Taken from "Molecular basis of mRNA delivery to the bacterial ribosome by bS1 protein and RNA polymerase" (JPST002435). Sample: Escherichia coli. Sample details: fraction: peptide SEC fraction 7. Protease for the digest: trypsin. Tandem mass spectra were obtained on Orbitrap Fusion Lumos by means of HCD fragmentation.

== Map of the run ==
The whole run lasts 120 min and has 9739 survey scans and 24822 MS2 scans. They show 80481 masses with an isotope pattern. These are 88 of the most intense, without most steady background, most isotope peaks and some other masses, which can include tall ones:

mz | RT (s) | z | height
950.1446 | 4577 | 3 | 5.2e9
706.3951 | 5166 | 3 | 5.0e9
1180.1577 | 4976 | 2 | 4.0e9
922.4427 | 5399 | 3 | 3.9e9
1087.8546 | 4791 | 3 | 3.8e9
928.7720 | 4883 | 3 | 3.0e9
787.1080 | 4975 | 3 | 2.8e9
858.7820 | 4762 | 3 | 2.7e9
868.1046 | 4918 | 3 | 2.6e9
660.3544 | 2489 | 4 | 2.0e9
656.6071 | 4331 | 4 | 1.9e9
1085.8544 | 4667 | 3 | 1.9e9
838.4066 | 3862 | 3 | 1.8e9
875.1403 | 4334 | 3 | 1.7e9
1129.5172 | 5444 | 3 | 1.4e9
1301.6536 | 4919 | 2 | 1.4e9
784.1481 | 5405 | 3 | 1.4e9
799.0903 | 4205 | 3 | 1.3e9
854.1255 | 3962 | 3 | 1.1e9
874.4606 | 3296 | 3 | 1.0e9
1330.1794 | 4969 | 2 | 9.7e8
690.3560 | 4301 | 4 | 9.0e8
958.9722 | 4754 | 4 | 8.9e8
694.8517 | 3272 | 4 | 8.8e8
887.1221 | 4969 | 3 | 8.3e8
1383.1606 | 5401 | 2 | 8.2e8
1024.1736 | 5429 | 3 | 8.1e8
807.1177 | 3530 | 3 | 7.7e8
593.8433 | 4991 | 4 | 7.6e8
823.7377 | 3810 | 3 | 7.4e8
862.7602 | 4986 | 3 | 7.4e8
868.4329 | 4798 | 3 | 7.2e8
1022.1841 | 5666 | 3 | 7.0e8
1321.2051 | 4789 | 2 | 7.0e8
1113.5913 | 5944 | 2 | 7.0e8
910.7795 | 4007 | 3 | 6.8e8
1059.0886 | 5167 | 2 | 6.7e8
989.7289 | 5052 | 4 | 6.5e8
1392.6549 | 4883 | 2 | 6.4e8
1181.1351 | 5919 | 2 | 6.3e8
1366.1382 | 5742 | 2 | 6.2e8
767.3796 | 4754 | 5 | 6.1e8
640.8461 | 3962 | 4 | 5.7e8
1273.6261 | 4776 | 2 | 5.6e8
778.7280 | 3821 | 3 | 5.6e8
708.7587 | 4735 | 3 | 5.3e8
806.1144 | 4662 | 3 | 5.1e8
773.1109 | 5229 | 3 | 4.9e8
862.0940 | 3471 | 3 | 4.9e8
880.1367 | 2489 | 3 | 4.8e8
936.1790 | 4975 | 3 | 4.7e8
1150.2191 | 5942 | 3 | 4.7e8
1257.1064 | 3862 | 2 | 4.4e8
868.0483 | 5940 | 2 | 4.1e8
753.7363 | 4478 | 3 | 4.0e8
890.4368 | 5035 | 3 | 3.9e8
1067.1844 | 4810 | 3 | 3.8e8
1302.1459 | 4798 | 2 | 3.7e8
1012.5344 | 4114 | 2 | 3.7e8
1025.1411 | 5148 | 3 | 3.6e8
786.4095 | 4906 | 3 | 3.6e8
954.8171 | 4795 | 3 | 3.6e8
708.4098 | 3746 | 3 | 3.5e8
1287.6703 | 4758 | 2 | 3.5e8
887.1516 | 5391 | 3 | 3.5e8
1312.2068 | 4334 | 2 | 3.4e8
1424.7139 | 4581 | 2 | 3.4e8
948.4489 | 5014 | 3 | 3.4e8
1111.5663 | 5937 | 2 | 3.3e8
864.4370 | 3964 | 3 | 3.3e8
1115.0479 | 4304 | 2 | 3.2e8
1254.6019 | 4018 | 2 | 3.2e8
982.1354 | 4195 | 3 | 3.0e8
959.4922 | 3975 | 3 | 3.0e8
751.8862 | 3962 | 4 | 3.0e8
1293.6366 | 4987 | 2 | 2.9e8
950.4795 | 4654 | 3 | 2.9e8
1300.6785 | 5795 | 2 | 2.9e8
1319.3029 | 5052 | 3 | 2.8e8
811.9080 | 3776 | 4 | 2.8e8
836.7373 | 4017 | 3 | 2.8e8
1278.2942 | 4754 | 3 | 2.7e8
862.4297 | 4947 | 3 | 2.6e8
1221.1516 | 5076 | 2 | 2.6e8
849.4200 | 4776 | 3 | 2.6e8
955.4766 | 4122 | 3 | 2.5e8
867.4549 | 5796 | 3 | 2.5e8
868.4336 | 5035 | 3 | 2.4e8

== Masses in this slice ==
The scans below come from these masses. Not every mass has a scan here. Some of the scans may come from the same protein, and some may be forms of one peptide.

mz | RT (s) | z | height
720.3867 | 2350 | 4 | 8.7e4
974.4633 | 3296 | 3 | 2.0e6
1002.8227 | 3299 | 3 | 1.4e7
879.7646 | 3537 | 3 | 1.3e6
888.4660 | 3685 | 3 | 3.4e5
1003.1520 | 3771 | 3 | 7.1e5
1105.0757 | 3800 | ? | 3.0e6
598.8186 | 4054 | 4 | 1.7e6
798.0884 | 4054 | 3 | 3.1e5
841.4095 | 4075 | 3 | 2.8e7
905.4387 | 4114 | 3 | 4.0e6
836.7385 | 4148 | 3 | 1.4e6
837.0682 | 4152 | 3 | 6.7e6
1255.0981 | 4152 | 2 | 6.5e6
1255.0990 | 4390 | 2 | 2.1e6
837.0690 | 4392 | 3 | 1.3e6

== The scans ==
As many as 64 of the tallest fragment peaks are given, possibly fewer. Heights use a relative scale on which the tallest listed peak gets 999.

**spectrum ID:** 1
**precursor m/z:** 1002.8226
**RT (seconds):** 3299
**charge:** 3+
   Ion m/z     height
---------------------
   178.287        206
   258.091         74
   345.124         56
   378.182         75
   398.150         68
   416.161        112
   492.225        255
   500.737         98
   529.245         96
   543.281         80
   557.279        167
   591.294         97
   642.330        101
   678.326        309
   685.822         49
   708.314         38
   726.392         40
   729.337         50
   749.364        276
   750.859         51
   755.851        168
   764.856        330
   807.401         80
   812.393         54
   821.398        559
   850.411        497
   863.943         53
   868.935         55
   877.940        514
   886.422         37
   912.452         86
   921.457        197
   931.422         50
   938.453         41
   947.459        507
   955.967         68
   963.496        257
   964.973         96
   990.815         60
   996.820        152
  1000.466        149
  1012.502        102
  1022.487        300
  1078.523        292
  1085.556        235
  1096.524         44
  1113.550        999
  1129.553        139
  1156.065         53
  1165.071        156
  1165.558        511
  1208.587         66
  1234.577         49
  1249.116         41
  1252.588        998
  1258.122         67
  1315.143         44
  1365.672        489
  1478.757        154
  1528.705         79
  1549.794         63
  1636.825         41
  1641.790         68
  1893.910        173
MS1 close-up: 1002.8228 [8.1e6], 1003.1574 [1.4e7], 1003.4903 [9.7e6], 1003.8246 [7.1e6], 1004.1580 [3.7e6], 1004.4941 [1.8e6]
Possible identities: {"TPGSRNLC[Carbamidomethyl]NIPC[Carbamidomethyl]SALLSSDITASVNC[Carbamidomethyl]AK": 0.95}
Fragment assignments:
m/z 258.09: PC[Carbamidomethyl] internal
m/z 345.12: PC[Carbamidomethyl]S internal
m/z 378.18: y3
m/z 416.16: PC[Carbamidomethyl]SA internal
m/z 492.23: y4
m/z 500.74: b9^2+
m/z 529.25: PC[Carbamidomethyl]SAL internal
m/z 557.28: b10^2+
m/z 591.29: y5
m/z 642.33: PC[Carbamidomethyl]SALL internal
m/z 678.33: y6
m/z 685.82: b12^2+
m/z 726.39: b7
m/z 729.34: b13^2+
m/z 749.36: y7
m/z 755.85: b14-H2O^2+
m/z 764.86: b14^2+
m/z 812.39: b15-H2O^2+
m/z 821.40: b15^2+
m/z 850.41: y8
m/z 868.94: b16-H2O^2+
m/z 877.94: b16^2+
m/z 886.42: b8
m/z 912.45: b17-H2O^2+
m/z 921.46: b17^2+
m/z 938.45: y18-H2O^2+
m/z 947.46: y18^2+
m/z 955.97: b18-H2O^2+
m/z 963.50: y9
m/z 964.97: b18^2+
m/z 996.82: precursor-H2O^3+
m/z 1000.47: b9
m/z 1022.49: b19^2+
m/z 1078.52: y10
m/z 1085.56: a10
m/z 1096.52: b10-NH3
m/z 1113.55: b10
m/z 1129.55: b21^2+
m/z 1156.07: b22-H2O^2+
m/z 1165.07: b22^2+
m/z 1165.56: y11
m/z 1208.59: b23^2+
m/z 1234.58: y12-H2O
m/z 1249.12: b24-H2O^2+
m/z 1252.59: y12
m/z 1258.12: b24^2+
m/z 1315.14: b25^2+
m/z 1365.67: y13
m/z 1478.76: y14
m/z 1528.71: b14
m/z 1549.79: y15
m/z 1636.83: y16
m/z 1641.79: b15
m/z 1893.91: y18

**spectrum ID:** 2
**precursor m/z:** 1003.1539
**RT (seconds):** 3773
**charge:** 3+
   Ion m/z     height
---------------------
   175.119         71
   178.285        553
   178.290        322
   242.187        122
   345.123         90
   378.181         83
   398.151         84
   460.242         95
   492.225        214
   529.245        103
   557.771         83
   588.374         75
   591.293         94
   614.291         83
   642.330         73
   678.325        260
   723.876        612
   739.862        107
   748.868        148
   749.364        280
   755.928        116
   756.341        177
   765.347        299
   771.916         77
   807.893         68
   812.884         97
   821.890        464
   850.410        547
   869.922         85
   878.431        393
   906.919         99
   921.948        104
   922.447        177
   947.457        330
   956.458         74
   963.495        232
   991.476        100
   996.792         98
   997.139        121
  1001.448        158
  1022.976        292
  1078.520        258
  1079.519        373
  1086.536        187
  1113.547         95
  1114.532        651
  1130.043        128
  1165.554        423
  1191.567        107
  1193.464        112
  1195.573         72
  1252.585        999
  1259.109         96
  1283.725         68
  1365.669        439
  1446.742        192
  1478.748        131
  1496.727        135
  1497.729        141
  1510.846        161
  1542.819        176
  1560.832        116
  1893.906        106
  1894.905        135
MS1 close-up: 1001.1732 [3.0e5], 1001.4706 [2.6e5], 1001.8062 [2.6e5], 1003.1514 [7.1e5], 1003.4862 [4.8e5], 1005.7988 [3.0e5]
Against scan 1, the neutral mass is about 0.99 Da heavier. The peaks in common include scan 1's y9, y10, y11, y12, y13, y14, y18 and y18^2+. Shifted by that mass, divided by the ion's charge: that scan's b9 to 1001.45, b10 to 1114.53, b10^2+ to 557.77, b14^2+ to 765.35, b15^2+ to 821.89.
Possible identities: {"TPGSRN[Deamidated]LC[Carbamidomethyl]NIPC[Carbamidomethyl]SALLSSDITASVNC[Carbamidomethyl]AK": 0.90}
Fragment assignments:
m/z 345.12: PC[Carbamidomethyl]S internal
m/z 378.18: y3
m/z 492.23: y4
m/z 529.25: PC[Carbamidomethyl]SAL internal
m/z 557.77: b10^2+
m/z 591.29: y5
m/z 614.29: b6
m/z 642.33: PC[Carbamidomethyl]SALL internal
m/z 678.33: y6
m/z 749.36: y7
m/z 756.34: b14-H2O^2+
m/z 765.35: b14^2+
m/z 812.88: b15-H2O^2+
m/z 821.89: b15^2+
m/z 850.41: y8
m/z 869.92: b16-NH3^2+
m/z 878.43: b16^2+
m/z 921.95: b17^2+
m/z 922.45: b17^2+ iso1
m/z 947.46: y18^2+
m/z 956.46: b18-H2O^2+
m/z 963.50: y9
m/z 997.14: precursor-H2O^3+
m/z 1001.45: b9
m/z 1022.98: b19^2+
m/z 1078.52: y10
m/z 1079.52: b20^2+
m/z 1086.54: a10
m/z 1114.53: b10
m/z 1130.04: b21^2+
m/z 1165.55: y11
m/z 1252.59: y12
m/z 1365.67: y13
m/z 1478.75: y14
m/z 1893.91: y18
m/z 1894.91: y18 iso1

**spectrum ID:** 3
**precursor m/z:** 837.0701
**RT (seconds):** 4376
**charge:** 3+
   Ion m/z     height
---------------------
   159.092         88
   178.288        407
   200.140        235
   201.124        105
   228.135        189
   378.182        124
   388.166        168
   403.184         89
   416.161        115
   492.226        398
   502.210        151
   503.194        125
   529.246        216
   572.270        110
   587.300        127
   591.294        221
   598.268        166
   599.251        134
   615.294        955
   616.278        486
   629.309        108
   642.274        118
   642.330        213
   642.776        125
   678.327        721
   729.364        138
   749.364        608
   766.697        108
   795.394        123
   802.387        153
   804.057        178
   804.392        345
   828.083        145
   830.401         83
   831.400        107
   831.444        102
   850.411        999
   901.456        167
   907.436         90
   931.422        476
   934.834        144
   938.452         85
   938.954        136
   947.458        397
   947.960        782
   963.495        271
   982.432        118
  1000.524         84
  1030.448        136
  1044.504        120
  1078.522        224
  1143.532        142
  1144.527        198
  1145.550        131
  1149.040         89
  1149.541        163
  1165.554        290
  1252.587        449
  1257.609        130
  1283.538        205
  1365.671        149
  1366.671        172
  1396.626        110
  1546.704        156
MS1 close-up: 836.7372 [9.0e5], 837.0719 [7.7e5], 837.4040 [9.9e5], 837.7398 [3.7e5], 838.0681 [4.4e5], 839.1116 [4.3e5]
Possible identities: {"NLC[Carbamidomethyl]NIPC[Carbamidomethyl]SALLSSDITASVNC[Carbamidomethyl]AK as its M+1 isotope": 0.90}
Fragment assignments:
m/z 200.14: a2
m/z 201.12: y2-NH3
m/z 228.14: b2
m/z 378.18: y3
m/z 388.17: b3
m/z 403.18: LSSD internal
m/z 416.16: PC[Carbamidomethyl]SA internal
m/z 492.23: y4
m/z 502.21: b4
m/z 529.25: PC[Carbamidomethyl]SAL internal
m/z 587.30: a5
m/z 591.29: y5
m/z 598.27: b5-NH3
m/z 615.29: b5
m/z 642.33: PC[Carbamidomethyl]SALL internal
m/z 678.33: y6
m/z 749.36: y7
m/z 850.41: y8
m/z 938.45: y18-H2O^2+
m/z 938.95: y18-NH3^2+
m/z 947.46: y18^2+
m/z 947.96: y18^2+ iso1
m/z 963.50: y9
m/z 1030.45: b9
m/z 1078.52: y10
m/z 1143.53: b10
m/z 1144.53: b10 iso1
m/z 1165.55: y11
m/z 1252.59: y12
m/z 1365.67: y13
m/z 1366.67: y13 iso1

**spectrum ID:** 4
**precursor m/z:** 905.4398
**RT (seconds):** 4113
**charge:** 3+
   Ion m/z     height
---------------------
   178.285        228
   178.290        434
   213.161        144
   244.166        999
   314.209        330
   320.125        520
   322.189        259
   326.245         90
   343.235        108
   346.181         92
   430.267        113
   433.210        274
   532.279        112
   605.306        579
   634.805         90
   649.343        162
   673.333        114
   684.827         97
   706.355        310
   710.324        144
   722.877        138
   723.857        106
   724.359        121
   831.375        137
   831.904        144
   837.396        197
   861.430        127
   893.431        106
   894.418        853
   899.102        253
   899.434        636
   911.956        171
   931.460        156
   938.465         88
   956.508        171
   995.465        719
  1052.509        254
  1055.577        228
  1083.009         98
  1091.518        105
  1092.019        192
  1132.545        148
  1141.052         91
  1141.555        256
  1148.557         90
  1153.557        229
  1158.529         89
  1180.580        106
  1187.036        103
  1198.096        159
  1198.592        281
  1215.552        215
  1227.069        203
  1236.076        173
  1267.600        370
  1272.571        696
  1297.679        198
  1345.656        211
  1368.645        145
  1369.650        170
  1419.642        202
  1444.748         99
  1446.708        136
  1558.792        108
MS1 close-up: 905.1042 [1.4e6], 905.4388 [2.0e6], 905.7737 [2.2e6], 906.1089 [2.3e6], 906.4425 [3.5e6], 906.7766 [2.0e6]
Possible identities: no reliable match
Part of the spectrum fits: VLIEATSNQVNQFGGYTGMTPADFR/3 at m/z 906.11, with b2 213.16, y2 322.19, b3 326.25, y5 605.31, y6 706.36, y7 837.40, y8 894.42, b9 956.51, y9 995.47, b10 1055.58, y10 1158.53, y11 1215.55, y12 1272.57, b12 1297.68, y13 1419.64, b13 1444.75, b15 1558.79

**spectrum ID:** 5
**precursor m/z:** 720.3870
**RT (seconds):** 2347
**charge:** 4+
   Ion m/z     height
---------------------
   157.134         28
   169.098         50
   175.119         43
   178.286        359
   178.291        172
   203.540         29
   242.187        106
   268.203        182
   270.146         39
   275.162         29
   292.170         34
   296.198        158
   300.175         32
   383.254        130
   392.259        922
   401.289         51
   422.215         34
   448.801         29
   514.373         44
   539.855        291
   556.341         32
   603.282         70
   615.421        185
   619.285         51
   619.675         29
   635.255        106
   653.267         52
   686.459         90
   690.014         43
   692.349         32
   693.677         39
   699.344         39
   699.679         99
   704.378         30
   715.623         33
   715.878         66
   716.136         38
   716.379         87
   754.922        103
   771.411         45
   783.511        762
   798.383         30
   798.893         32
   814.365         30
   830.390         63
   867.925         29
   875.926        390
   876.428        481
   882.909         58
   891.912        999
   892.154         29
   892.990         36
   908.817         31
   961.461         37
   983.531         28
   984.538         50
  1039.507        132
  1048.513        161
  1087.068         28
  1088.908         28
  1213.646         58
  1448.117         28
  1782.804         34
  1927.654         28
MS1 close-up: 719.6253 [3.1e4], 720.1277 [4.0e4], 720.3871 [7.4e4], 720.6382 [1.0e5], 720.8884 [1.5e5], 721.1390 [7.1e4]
Possible identities: no confident match

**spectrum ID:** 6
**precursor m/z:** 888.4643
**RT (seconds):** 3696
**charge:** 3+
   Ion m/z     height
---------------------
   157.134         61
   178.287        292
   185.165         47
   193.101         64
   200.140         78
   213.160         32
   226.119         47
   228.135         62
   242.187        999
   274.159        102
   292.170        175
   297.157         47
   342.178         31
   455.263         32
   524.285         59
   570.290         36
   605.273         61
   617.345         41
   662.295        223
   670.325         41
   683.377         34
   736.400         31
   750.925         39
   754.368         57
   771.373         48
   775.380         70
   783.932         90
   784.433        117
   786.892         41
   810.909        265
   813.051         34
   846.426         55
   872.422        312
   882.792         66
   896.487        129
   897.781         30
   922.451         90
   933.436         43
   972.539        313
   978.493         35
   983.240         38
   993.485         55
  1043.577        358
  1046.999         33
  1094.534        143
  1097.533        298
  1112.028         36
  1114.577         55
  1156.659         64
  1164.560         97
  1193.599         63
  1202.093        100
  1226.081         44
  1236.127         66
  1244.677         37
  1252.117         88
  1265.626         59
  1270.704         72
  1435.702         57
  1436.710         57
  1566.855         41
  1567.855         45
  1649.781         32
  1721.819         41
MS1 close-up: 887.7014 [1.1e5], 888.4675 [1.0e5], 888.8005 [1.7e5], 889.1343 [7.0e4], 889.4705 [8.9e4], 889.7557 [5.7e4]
Possible identities: {"M[Oxidation]AQILD[Dehydrated]TTPQPAQNIAPSAVIDATAK": 0.25, "M[Oxidation]AQILDT[Dehydrated]TPQPAQNIAPSAVIDATAK": 0.10, "M[Oxidation]AQILDTT[Dehydrated]PQPAQNIAPSAVIDATAK": 0.05}
Fragment assignments (first sequence):
m/z 200.14: y2-H2O
m/z 297.16: QPA internal
m/z 524.29: PAQNI internal
m/z 670.33: b6
m/z 771.37: b7
m/z 783.93: y16^2+
m/z 784.43: y16^2+ iso1
m/z 872.42: b8
m/z 882.79: precursor-NH3^3+
m/z 896.49: y18^2+
m/z 972.54: y10
m/z 1043.58: y11
m/z 1097.53: b10
m/z 1156.66: y12
m/z 1265.63: b12
m/z 1270.70: y13
m/z 1566.86: y16
m/z 1567.86: y16 iso1

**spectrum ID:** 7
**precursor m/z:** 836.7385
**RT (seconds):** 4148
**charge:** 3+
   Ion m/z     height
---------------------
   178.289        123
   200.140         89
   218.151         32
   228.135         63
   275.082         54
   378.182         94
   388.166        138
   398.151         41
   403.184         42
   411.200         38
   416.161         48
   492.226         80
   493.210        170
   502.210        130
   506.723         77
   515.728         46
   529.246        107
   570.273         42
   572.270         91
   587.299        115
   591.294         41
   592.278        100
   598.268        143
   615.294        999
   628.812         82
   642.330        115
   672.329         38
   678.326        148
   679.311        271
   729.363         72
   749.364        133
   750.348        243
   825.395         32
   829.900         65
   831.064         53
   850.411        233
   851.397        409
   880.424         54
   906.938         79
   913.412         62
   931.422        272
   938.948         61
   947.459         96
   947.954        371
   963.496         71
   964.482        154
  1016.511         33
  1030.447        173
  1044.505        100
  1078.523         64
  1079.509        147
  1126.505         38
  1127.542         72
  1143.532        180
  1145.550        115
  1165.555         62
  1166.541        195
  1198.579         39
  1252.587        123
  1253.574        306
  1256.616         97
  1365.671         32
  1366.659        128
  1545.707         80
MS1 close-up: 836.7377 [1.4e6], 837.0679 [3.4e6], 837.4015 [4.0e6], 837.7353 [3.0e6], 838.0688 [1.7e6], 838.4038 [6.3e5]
Relative to scan 1, this peptide measures about 498.25 Da lighter. Shared peaks include that scan's y7, y8, y9, y10, y11, y12, y13 and y18^2+. Moved by the same mass: that scan's b7 to 228.14 (b2 here), b8 to 388.17 (b3 here), b9 to 502.21 (b4 here), b10 to 615.29 (b5 here), b14 to 1030.45 (b9 here).
Possible identities: {"NLC[Carbamidomethyl]NIPC[Carbamidomethyl]SALLSSDITASVNC[Carbamidomethyl]AK": 0.99}
Fragment assignments:
m/z 200.14: a2
m/z 218.15: y2
m/z 228.14: b2
m/z 275.08: C[Carbamidomethyl]N internal
m/z 378.18: y3
m/z 388.17: b3
m/z 403.18: LSSD internal
m/z 416.16: PC[Carbamidomethyl]SA internal
m/z 492.23: y4
m/z 502.21: b4
m/z 529.25: PC[Carbamidomethyl]SAL internal
m/z 587.30: a5
m/z 591.29: y5
m/z 598.27: b5-NH3
m/z 615.29: b5
m/z 642.33: PC[Carbamidomethyl]SALL internal
m/z 678.33: y6
m/z 749.36: y7
m/z 831.06: precursor-NH3^3+
m/z 850.41: y8
m/z 938.95: y18-NH3^2+
m/z 947.46: y18^2+
m/z 963.50: y9
m/z 1030.45: b9
m/z 1078.52: y10
m/z 1126.51: b10-NH3
m/z 1143.53: b10
m/z 1165.56: y11
m/z 1252.59: y12
m/z 1256.62: b11
m/z 1365.67: y13
m/z 1545.71: b14

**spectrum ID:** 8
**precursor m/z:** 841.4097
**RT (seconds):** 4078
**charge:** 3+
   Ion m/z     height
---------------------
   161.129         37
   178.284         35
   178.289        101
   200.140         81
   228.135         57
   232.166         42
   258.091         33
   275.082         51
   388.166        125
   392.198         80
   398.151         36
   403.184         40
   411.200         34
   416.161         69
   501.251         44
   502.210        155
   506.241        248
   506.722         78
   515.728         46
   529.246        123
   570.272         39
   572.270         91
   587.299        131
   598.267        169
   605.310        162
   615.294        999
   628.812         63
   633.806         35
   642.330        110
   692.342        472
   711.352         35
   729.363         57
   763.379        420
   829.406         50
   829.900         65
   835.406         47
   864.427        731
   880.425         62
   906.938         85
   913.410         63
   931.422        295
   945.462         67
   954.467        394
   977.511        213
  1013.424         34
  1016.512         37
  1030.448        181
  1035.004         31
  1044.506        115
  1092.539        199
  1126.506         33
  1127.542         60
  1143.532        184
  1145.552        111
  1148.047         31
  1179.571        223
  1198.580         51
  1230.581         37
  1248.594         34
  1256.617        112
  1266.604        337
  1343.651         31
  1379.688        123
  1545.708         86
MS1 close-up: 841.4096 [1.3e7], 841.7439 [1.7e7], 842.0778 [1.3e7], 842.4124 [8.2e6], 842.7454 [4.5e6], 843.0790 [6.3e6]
Against scan 7, this peptide measures about 14.01 Da heavier. The peaks in common include that scan's b2, b3, b4, b5, b9, b10, b11 and b14. Moved by the same mass: that scan's y3 to 392.20, y4 to 506.24, y5 to 605.31, y6 to 692.34, y7 to 763.38.
Possible identities: {"NLC[Carbamidomethyl]NIPC[Carbamidomethyl]SALLSSDITASVNC[Propionamide]AK": 0.75}
Fragment assignments:
m/z 200.14: a2
m/z 228.14: b2
m/z 258.09: PC[Carbamidomethyl] internal
m/z 275.08: C[Carbamidomethyl]N internal
m/z 388.17: b3
m/z 392.20: y3
m/z 403.18: LSSD internal
m/z 416.16: PC[Carbamidomethyl]SA internal
m/z 501.25: LC[Carbamidomethyl]NI internal
m/z 502.21: b4
m/z 506.24: y4
m/z 529.25: PC[Carbamidomethyl]SAL internal
m/z 587.30: a5
m/z 598.27: b5-NH3
m/z 605.31: y5
m/z 615.29: b5
m/z 633.81: y12^2+
m/z 642.33: PC[Carbamidomethyl]SALL internal
m/z 692.34: y6
m/z 763.38: y7
m/z 835.41: precursor-H2O^3+
m/z 864.43: y8
m/z 945.46: y18-H2O^2+
m/z 954.47: y18^2+
m/z 977.51: y9
m/z 1013.42: b9-NH3
m/z 1030.45: b9
m/z 1092.54: y10
m/z 1126.51: b10-NH3
m/z 1143.53: b10
m/z 1148.05: y21^2+
m/z 1179.57: y11
m/z 1248.59: y12-H2O
m/z 1256.62: b11
m/z 1266.60: y12
m/z 1343.65: b12
m/z 1379.69: y13
m/z 1545.71: b14

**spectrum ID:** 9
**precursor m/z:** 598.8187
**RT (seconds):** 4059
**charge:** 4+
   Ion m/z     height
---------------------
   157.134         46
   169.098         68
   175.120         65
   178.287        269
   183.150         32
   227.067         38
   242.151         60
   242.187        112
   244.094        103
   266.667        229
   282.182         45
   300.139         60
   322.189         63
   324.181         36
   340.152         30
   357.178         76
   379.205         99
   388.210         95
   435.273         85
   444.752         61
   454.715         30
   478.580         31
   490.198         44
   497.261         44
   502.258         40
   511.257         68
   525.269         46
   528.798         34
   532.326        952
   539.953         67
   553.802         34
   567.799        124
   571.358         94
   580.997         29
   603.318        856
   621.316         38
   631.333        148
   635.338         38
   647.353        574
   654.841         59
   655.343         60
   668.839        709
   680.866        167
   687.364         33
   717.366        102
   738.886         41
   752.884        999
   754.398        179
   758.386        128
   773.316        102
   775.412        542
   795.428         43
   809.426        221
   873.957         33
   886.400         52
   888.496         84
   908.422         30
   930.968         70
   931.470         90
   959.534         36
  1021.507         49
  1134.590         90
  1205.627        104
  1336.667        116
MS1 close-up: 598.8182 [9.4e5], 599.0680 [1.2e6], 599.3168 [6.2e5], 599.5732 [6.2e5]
Possible identities: {"MNLQHHFLIAMPALQDPIFR": 0.99}
Fragment assignments:
m/z 169.10: PA internal
m/z 175.12: y1
m/z 242.15: LQ internal
m/z 244.09: QD internal
m/z 266.67: y4^2+
m/z 282.18: PAL internal
m/z 300.14: AMP internal
m/z 322.19: y2
m/z 324.18: y5^2+
m/z 357.18: LQD internal
m/z 379.21: y6-H2O^2+
m/z 388.21: y6^2+
m/z 435.27: y3
m/z 444.75: y7^2+
m/z 454.72: b7^2+
m/z 478.58: b12^3+
m/z 502.26: b13^3+
m/z 511.26: b8^2+
m/z 525.27: PALQD internal
m/z 528.80: y9^2+
m/z 532.33: y4
m/z 539.95: b14^3+
m/z 567.80: b9^2+
m/z 603.32: b10^2+
m/z 647.35: y5
m/z 668.84: b11^2+
m/z 717.37: b12^2+
m/z 752.88: b13^2+
m/z 758.39: y6-NH3
m/z 775.41: y6
m/z 809.43: b14^2+
m/z 888.50: y7
m/z 908.42: b7
m/z 930.97: b16^2+
m/z 931.47: b16^2+ iso1
m/z 959.53: y8
m/z 1021.51: b8
m/z 1134.59: b9
m/z 1205.63: b10
m/z 1336.67: b11

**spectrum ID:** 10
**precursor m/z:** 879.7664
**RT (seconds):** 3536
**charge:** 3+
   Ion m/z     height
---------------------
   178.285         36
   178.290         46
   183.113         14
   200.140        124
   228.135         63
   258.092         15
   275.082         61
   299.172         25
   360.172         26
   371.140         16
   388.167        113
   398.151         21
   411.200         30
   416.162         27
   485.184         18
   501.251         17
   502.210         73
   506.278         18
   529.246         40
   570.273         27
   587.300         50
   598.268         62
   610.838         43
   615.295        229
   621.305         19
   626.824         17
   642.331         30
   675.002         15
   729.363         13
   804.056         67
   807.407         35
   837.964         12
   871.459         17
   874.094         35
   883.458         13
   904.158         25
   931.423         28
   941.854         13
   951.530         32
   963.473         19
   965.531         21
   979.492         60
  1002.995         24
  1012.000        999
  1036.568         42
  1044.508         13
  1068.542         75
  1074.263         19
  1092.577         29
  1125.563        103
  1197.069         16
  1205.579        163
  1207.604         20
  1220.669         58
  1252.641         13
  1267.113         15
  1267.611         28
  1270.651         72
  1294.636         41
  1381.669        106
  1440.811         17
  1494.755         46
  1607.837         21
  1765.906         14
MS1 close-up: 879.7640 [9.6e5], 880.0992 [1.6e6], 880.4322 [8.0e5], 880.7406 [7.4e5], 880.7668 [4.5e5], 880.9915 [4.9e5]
Against scan 7, the neutral mass is about 129.08 Da heavier. Recurring here: that scan's b2, b3, b4 and b5. Shifted by that mass: that scan's y4 to 621.31 (y5 here), y6 to 807.41 (y7 here), y8 to 979.49 (y9 here), y9 to 1092.58 (y10 here), y10 to 1207.60 (y11 here).
Possible identities: {"NLC[Carbamidomethyl]NIPC[Carbamidomethyl]SALLSSDITASVN[Deamidated]C[Carbamidomethyl]AKK": 0.99}
Fragment assignments:
m/z 200.14: a2
m/z 228.14: b2
m/z 258.09: PC[Carbamidomethyl] internal
m/z 275.08: C[Carbamidomethyl]N internal
m/z 360.17: a3
m/z 371.14: b3-NH3
m/z 388.17: b3
m/z 416.16: PC[Carbamidomethyl]SA internal
m/z 485.18: b4-NH3
m/z 501.25: LC[Carbamidomethyl]NI internal
m/z 502.21: b4
m/z 506.28: y4
m/z 529.25: PC[Carbamidomethyl]SAL internal
m/z 587.30: a5
m/z 598.27: b5-NH3
m/z 615.30: b5
m/z 621.31: y5
m/z 642.33: PC[Carbamidomethyl]SALL internal
m/z 804.06: y22^3+
m/z 807.41: y7
m/z 874.09: precursor-NH3^3+
m/z 883.46: y17^2+
m/z 963.47: y18^2+
m/z 979.49: y9
m/z 1003.00: y19-H2O^2+
m/z 1012.00: y19^2+
m/z 1068.54: y20^2+
m/z 1092.58: y10
m/z 1125.56: y21^2+
m/z 1197.07: y22-NH3^2+
m/z 1205.58: y22^2+
m/z 1207.60: y11
m/z 1294.64: y12
m/z 1381.67: y13
m/z 1494.76: y14
m/z 1607.84: y15
m/z 1765.91: y17

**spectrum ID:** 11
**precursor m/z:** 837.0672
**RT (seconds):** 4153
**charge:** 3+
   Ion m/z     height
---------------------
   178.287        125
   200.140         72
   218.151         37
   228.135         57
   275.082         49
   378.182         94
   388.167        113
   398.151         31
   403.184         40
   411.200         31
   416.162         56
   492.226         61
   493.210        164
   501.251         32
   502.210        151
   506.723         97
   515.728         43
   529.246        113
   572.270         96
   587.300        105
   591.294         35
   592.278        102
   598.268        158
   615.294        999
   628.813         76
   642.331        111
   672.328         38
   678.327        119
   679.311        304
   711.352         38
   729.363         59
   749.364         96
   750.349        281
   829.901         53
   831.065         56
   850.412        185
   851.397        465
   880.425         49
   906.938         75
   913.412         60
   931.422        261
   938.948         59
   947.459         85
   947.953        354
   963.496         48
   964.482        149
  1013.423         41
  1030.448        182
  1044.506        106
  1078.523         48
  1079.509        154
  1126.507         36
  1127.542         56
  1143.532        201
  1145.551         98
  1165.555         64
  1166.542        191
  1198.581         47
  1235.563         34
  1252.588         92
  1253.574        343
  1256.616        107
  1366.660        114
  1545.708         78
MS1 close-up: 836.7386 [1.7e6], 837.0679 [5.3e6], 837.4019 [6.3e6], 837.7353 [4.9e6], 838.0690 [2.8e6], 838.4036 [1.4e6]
Against scan 7, the neutral mass is about 0.99 Da heavier. Shared peaks include that scan's b4, b5, b9, b10, b11, b14, y2 and y3. Shifted by that mass: that scan's y4 to 493.21, y5 to 592.28, y6 to 679.31, y7 to 750.35, y8 to 851.40.
Possible identities: {"NLC[Carbamidomethyl]NIPC[Carbamidomethyl]SALLSSDITASVN[Deamidated]C[Carbamidomethyl]AK": 0.98}
Fragment assignments:
m/z 200.14: a2
m/z 218.15: y2
m/z 228.14: b2
m/z 275.08: C[Carbamidomethyl]N internal
m/z 378.18: y3
m/z 388.17: b3
m/z 403.18: LSSD internal
m/z 416.16: PC[Carbamidomethyl]SA internal
m/z 493.21: y4
m/z 501.25: LC[Carbamidomethyl]NI internal
m/z 502.21: b4
m/z 529.25: PC[Carbamidomethyl]SAL internal
m/z 587.30: a5
m/z 592.28: y5
m/z 598.27: b5-NH3
m/z 615.29: b5
m/z 642.33: PC[Carbamidomethyl]SALL internal
m/z 679.31: y6
m/z 750.35: y7
m/z 831.07: precursor-H2O^3+
m/z 851.40: y8
m/z 938.95: y18-H2O^2+
m/z 947.46: y9-NH3
m/z 947.95: y18^2+
m/z 964.48: y9
m/z 1013.42: b9-NH3
m/z 1030.45: b9
m/z 1079.51: y10
m/z 1126.51: b10-NH3
m/z 1143.53: b10
m/z 1166.54: y11
m/z 1235.56: y12-H2O
m/z 1253.57: y12
m/z 1256.62: b11
m/z 1366.66: y13
m/z 1545.71: b14

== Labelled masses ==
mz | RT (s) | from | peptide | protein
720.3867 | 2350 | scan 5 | unknown | -
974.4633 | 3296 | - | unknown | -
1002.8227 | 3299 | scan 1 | TPGSRNLC[Carbamidomethyl]NIPC[Carbamidomethyl]SALLSSDITASVNC[Carbamidomethyl]AK | LYZ of Gallus gallus, a contaminant
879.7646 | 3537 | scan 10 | NLC[Carbamidomethyl]NIPC[Carbamidomethyl]SALLSSDITASVN[Deamidated]C[Carbamidomethyl]AKK | LYZ of Gallus gallus, a contaminant
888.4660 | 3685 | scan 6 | M[Oxidation]AQILD[Dehydrated]TTPQPAQNIAPSAVIDATAK (only a guess) | lpxD, if the peptide is right
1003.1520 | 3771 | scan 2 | TPGSRN[Deamidated]LC[Carbamidomethyl]NIPC[Carbamidomethyl]SALLSSDITASVNC[Carbamidomethyl]AK | LYZ of Gallus gallus, a contaminant
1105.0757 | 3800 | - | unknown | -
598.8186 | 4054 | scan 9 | MNLQHHFLIAMPALQDPIFR | yqgE
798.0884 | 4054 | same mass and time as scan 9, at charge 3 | MNLQHHFLIAMPALQDPIFR | yqgE
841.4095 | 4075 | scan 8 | NLC[Carbamidomethyl]NIPC[Carbamidomethyl]SALLSSDITASVNC[Propionamide]AK (uncertain) | LYZ of Gallus gallus, a contaminant, if the peptide is right
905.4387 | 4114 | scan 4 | unknown | -
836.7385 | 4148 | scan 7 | NLC[Carbamidomethyl]NIPC[Carbamidomethyl]SALLSSDITASVNC[Carbamidomethyl]AK | LYZ of Gallus gallus, a contaminant
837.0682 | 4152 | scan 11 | NLC[Carbamidomethyl]NIPC[Carbamidomethyl]SALLSSDITASVN[Deamidated]C[Carbamidomethyl]AK | LYZ of Gallus gallus, a contaminant
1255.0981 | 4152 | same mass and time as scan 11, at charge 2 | NLC[Carbamidomethyl]NIPC[Carbamidomethyl]SALLSSDITASVN[Deamidated]C[Carbamidomethyl]AK | LYZ of Gallus gallus, a contaminant
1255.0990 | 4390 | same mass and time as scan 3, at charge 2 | NLC[Carbamidomethyl]NIPC[Carbamidomethyl]SALLSSDITASVNC[Carbamidomethyl]AK as its M+1 isotope | LYZ of Gallus gallus, a contaminant
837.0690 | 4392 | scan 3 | NLC[Carbamidomethyl]NIPC[Carbamidomethyl]SALLSSDITASVNC[Carbamidomethyl]AK as its M+1 isotope | LYZ of Gallus gallus, a contaminant

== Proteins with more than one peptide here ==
- Scans 1, 2, 3, 7, 10 and 11: 3 peptides of Lysozyme C (LYZ, P00698, Gallus gallus), a common contaminant. These scans cover residues 87-115 of its 147 residues. Scan 8 may belong here too.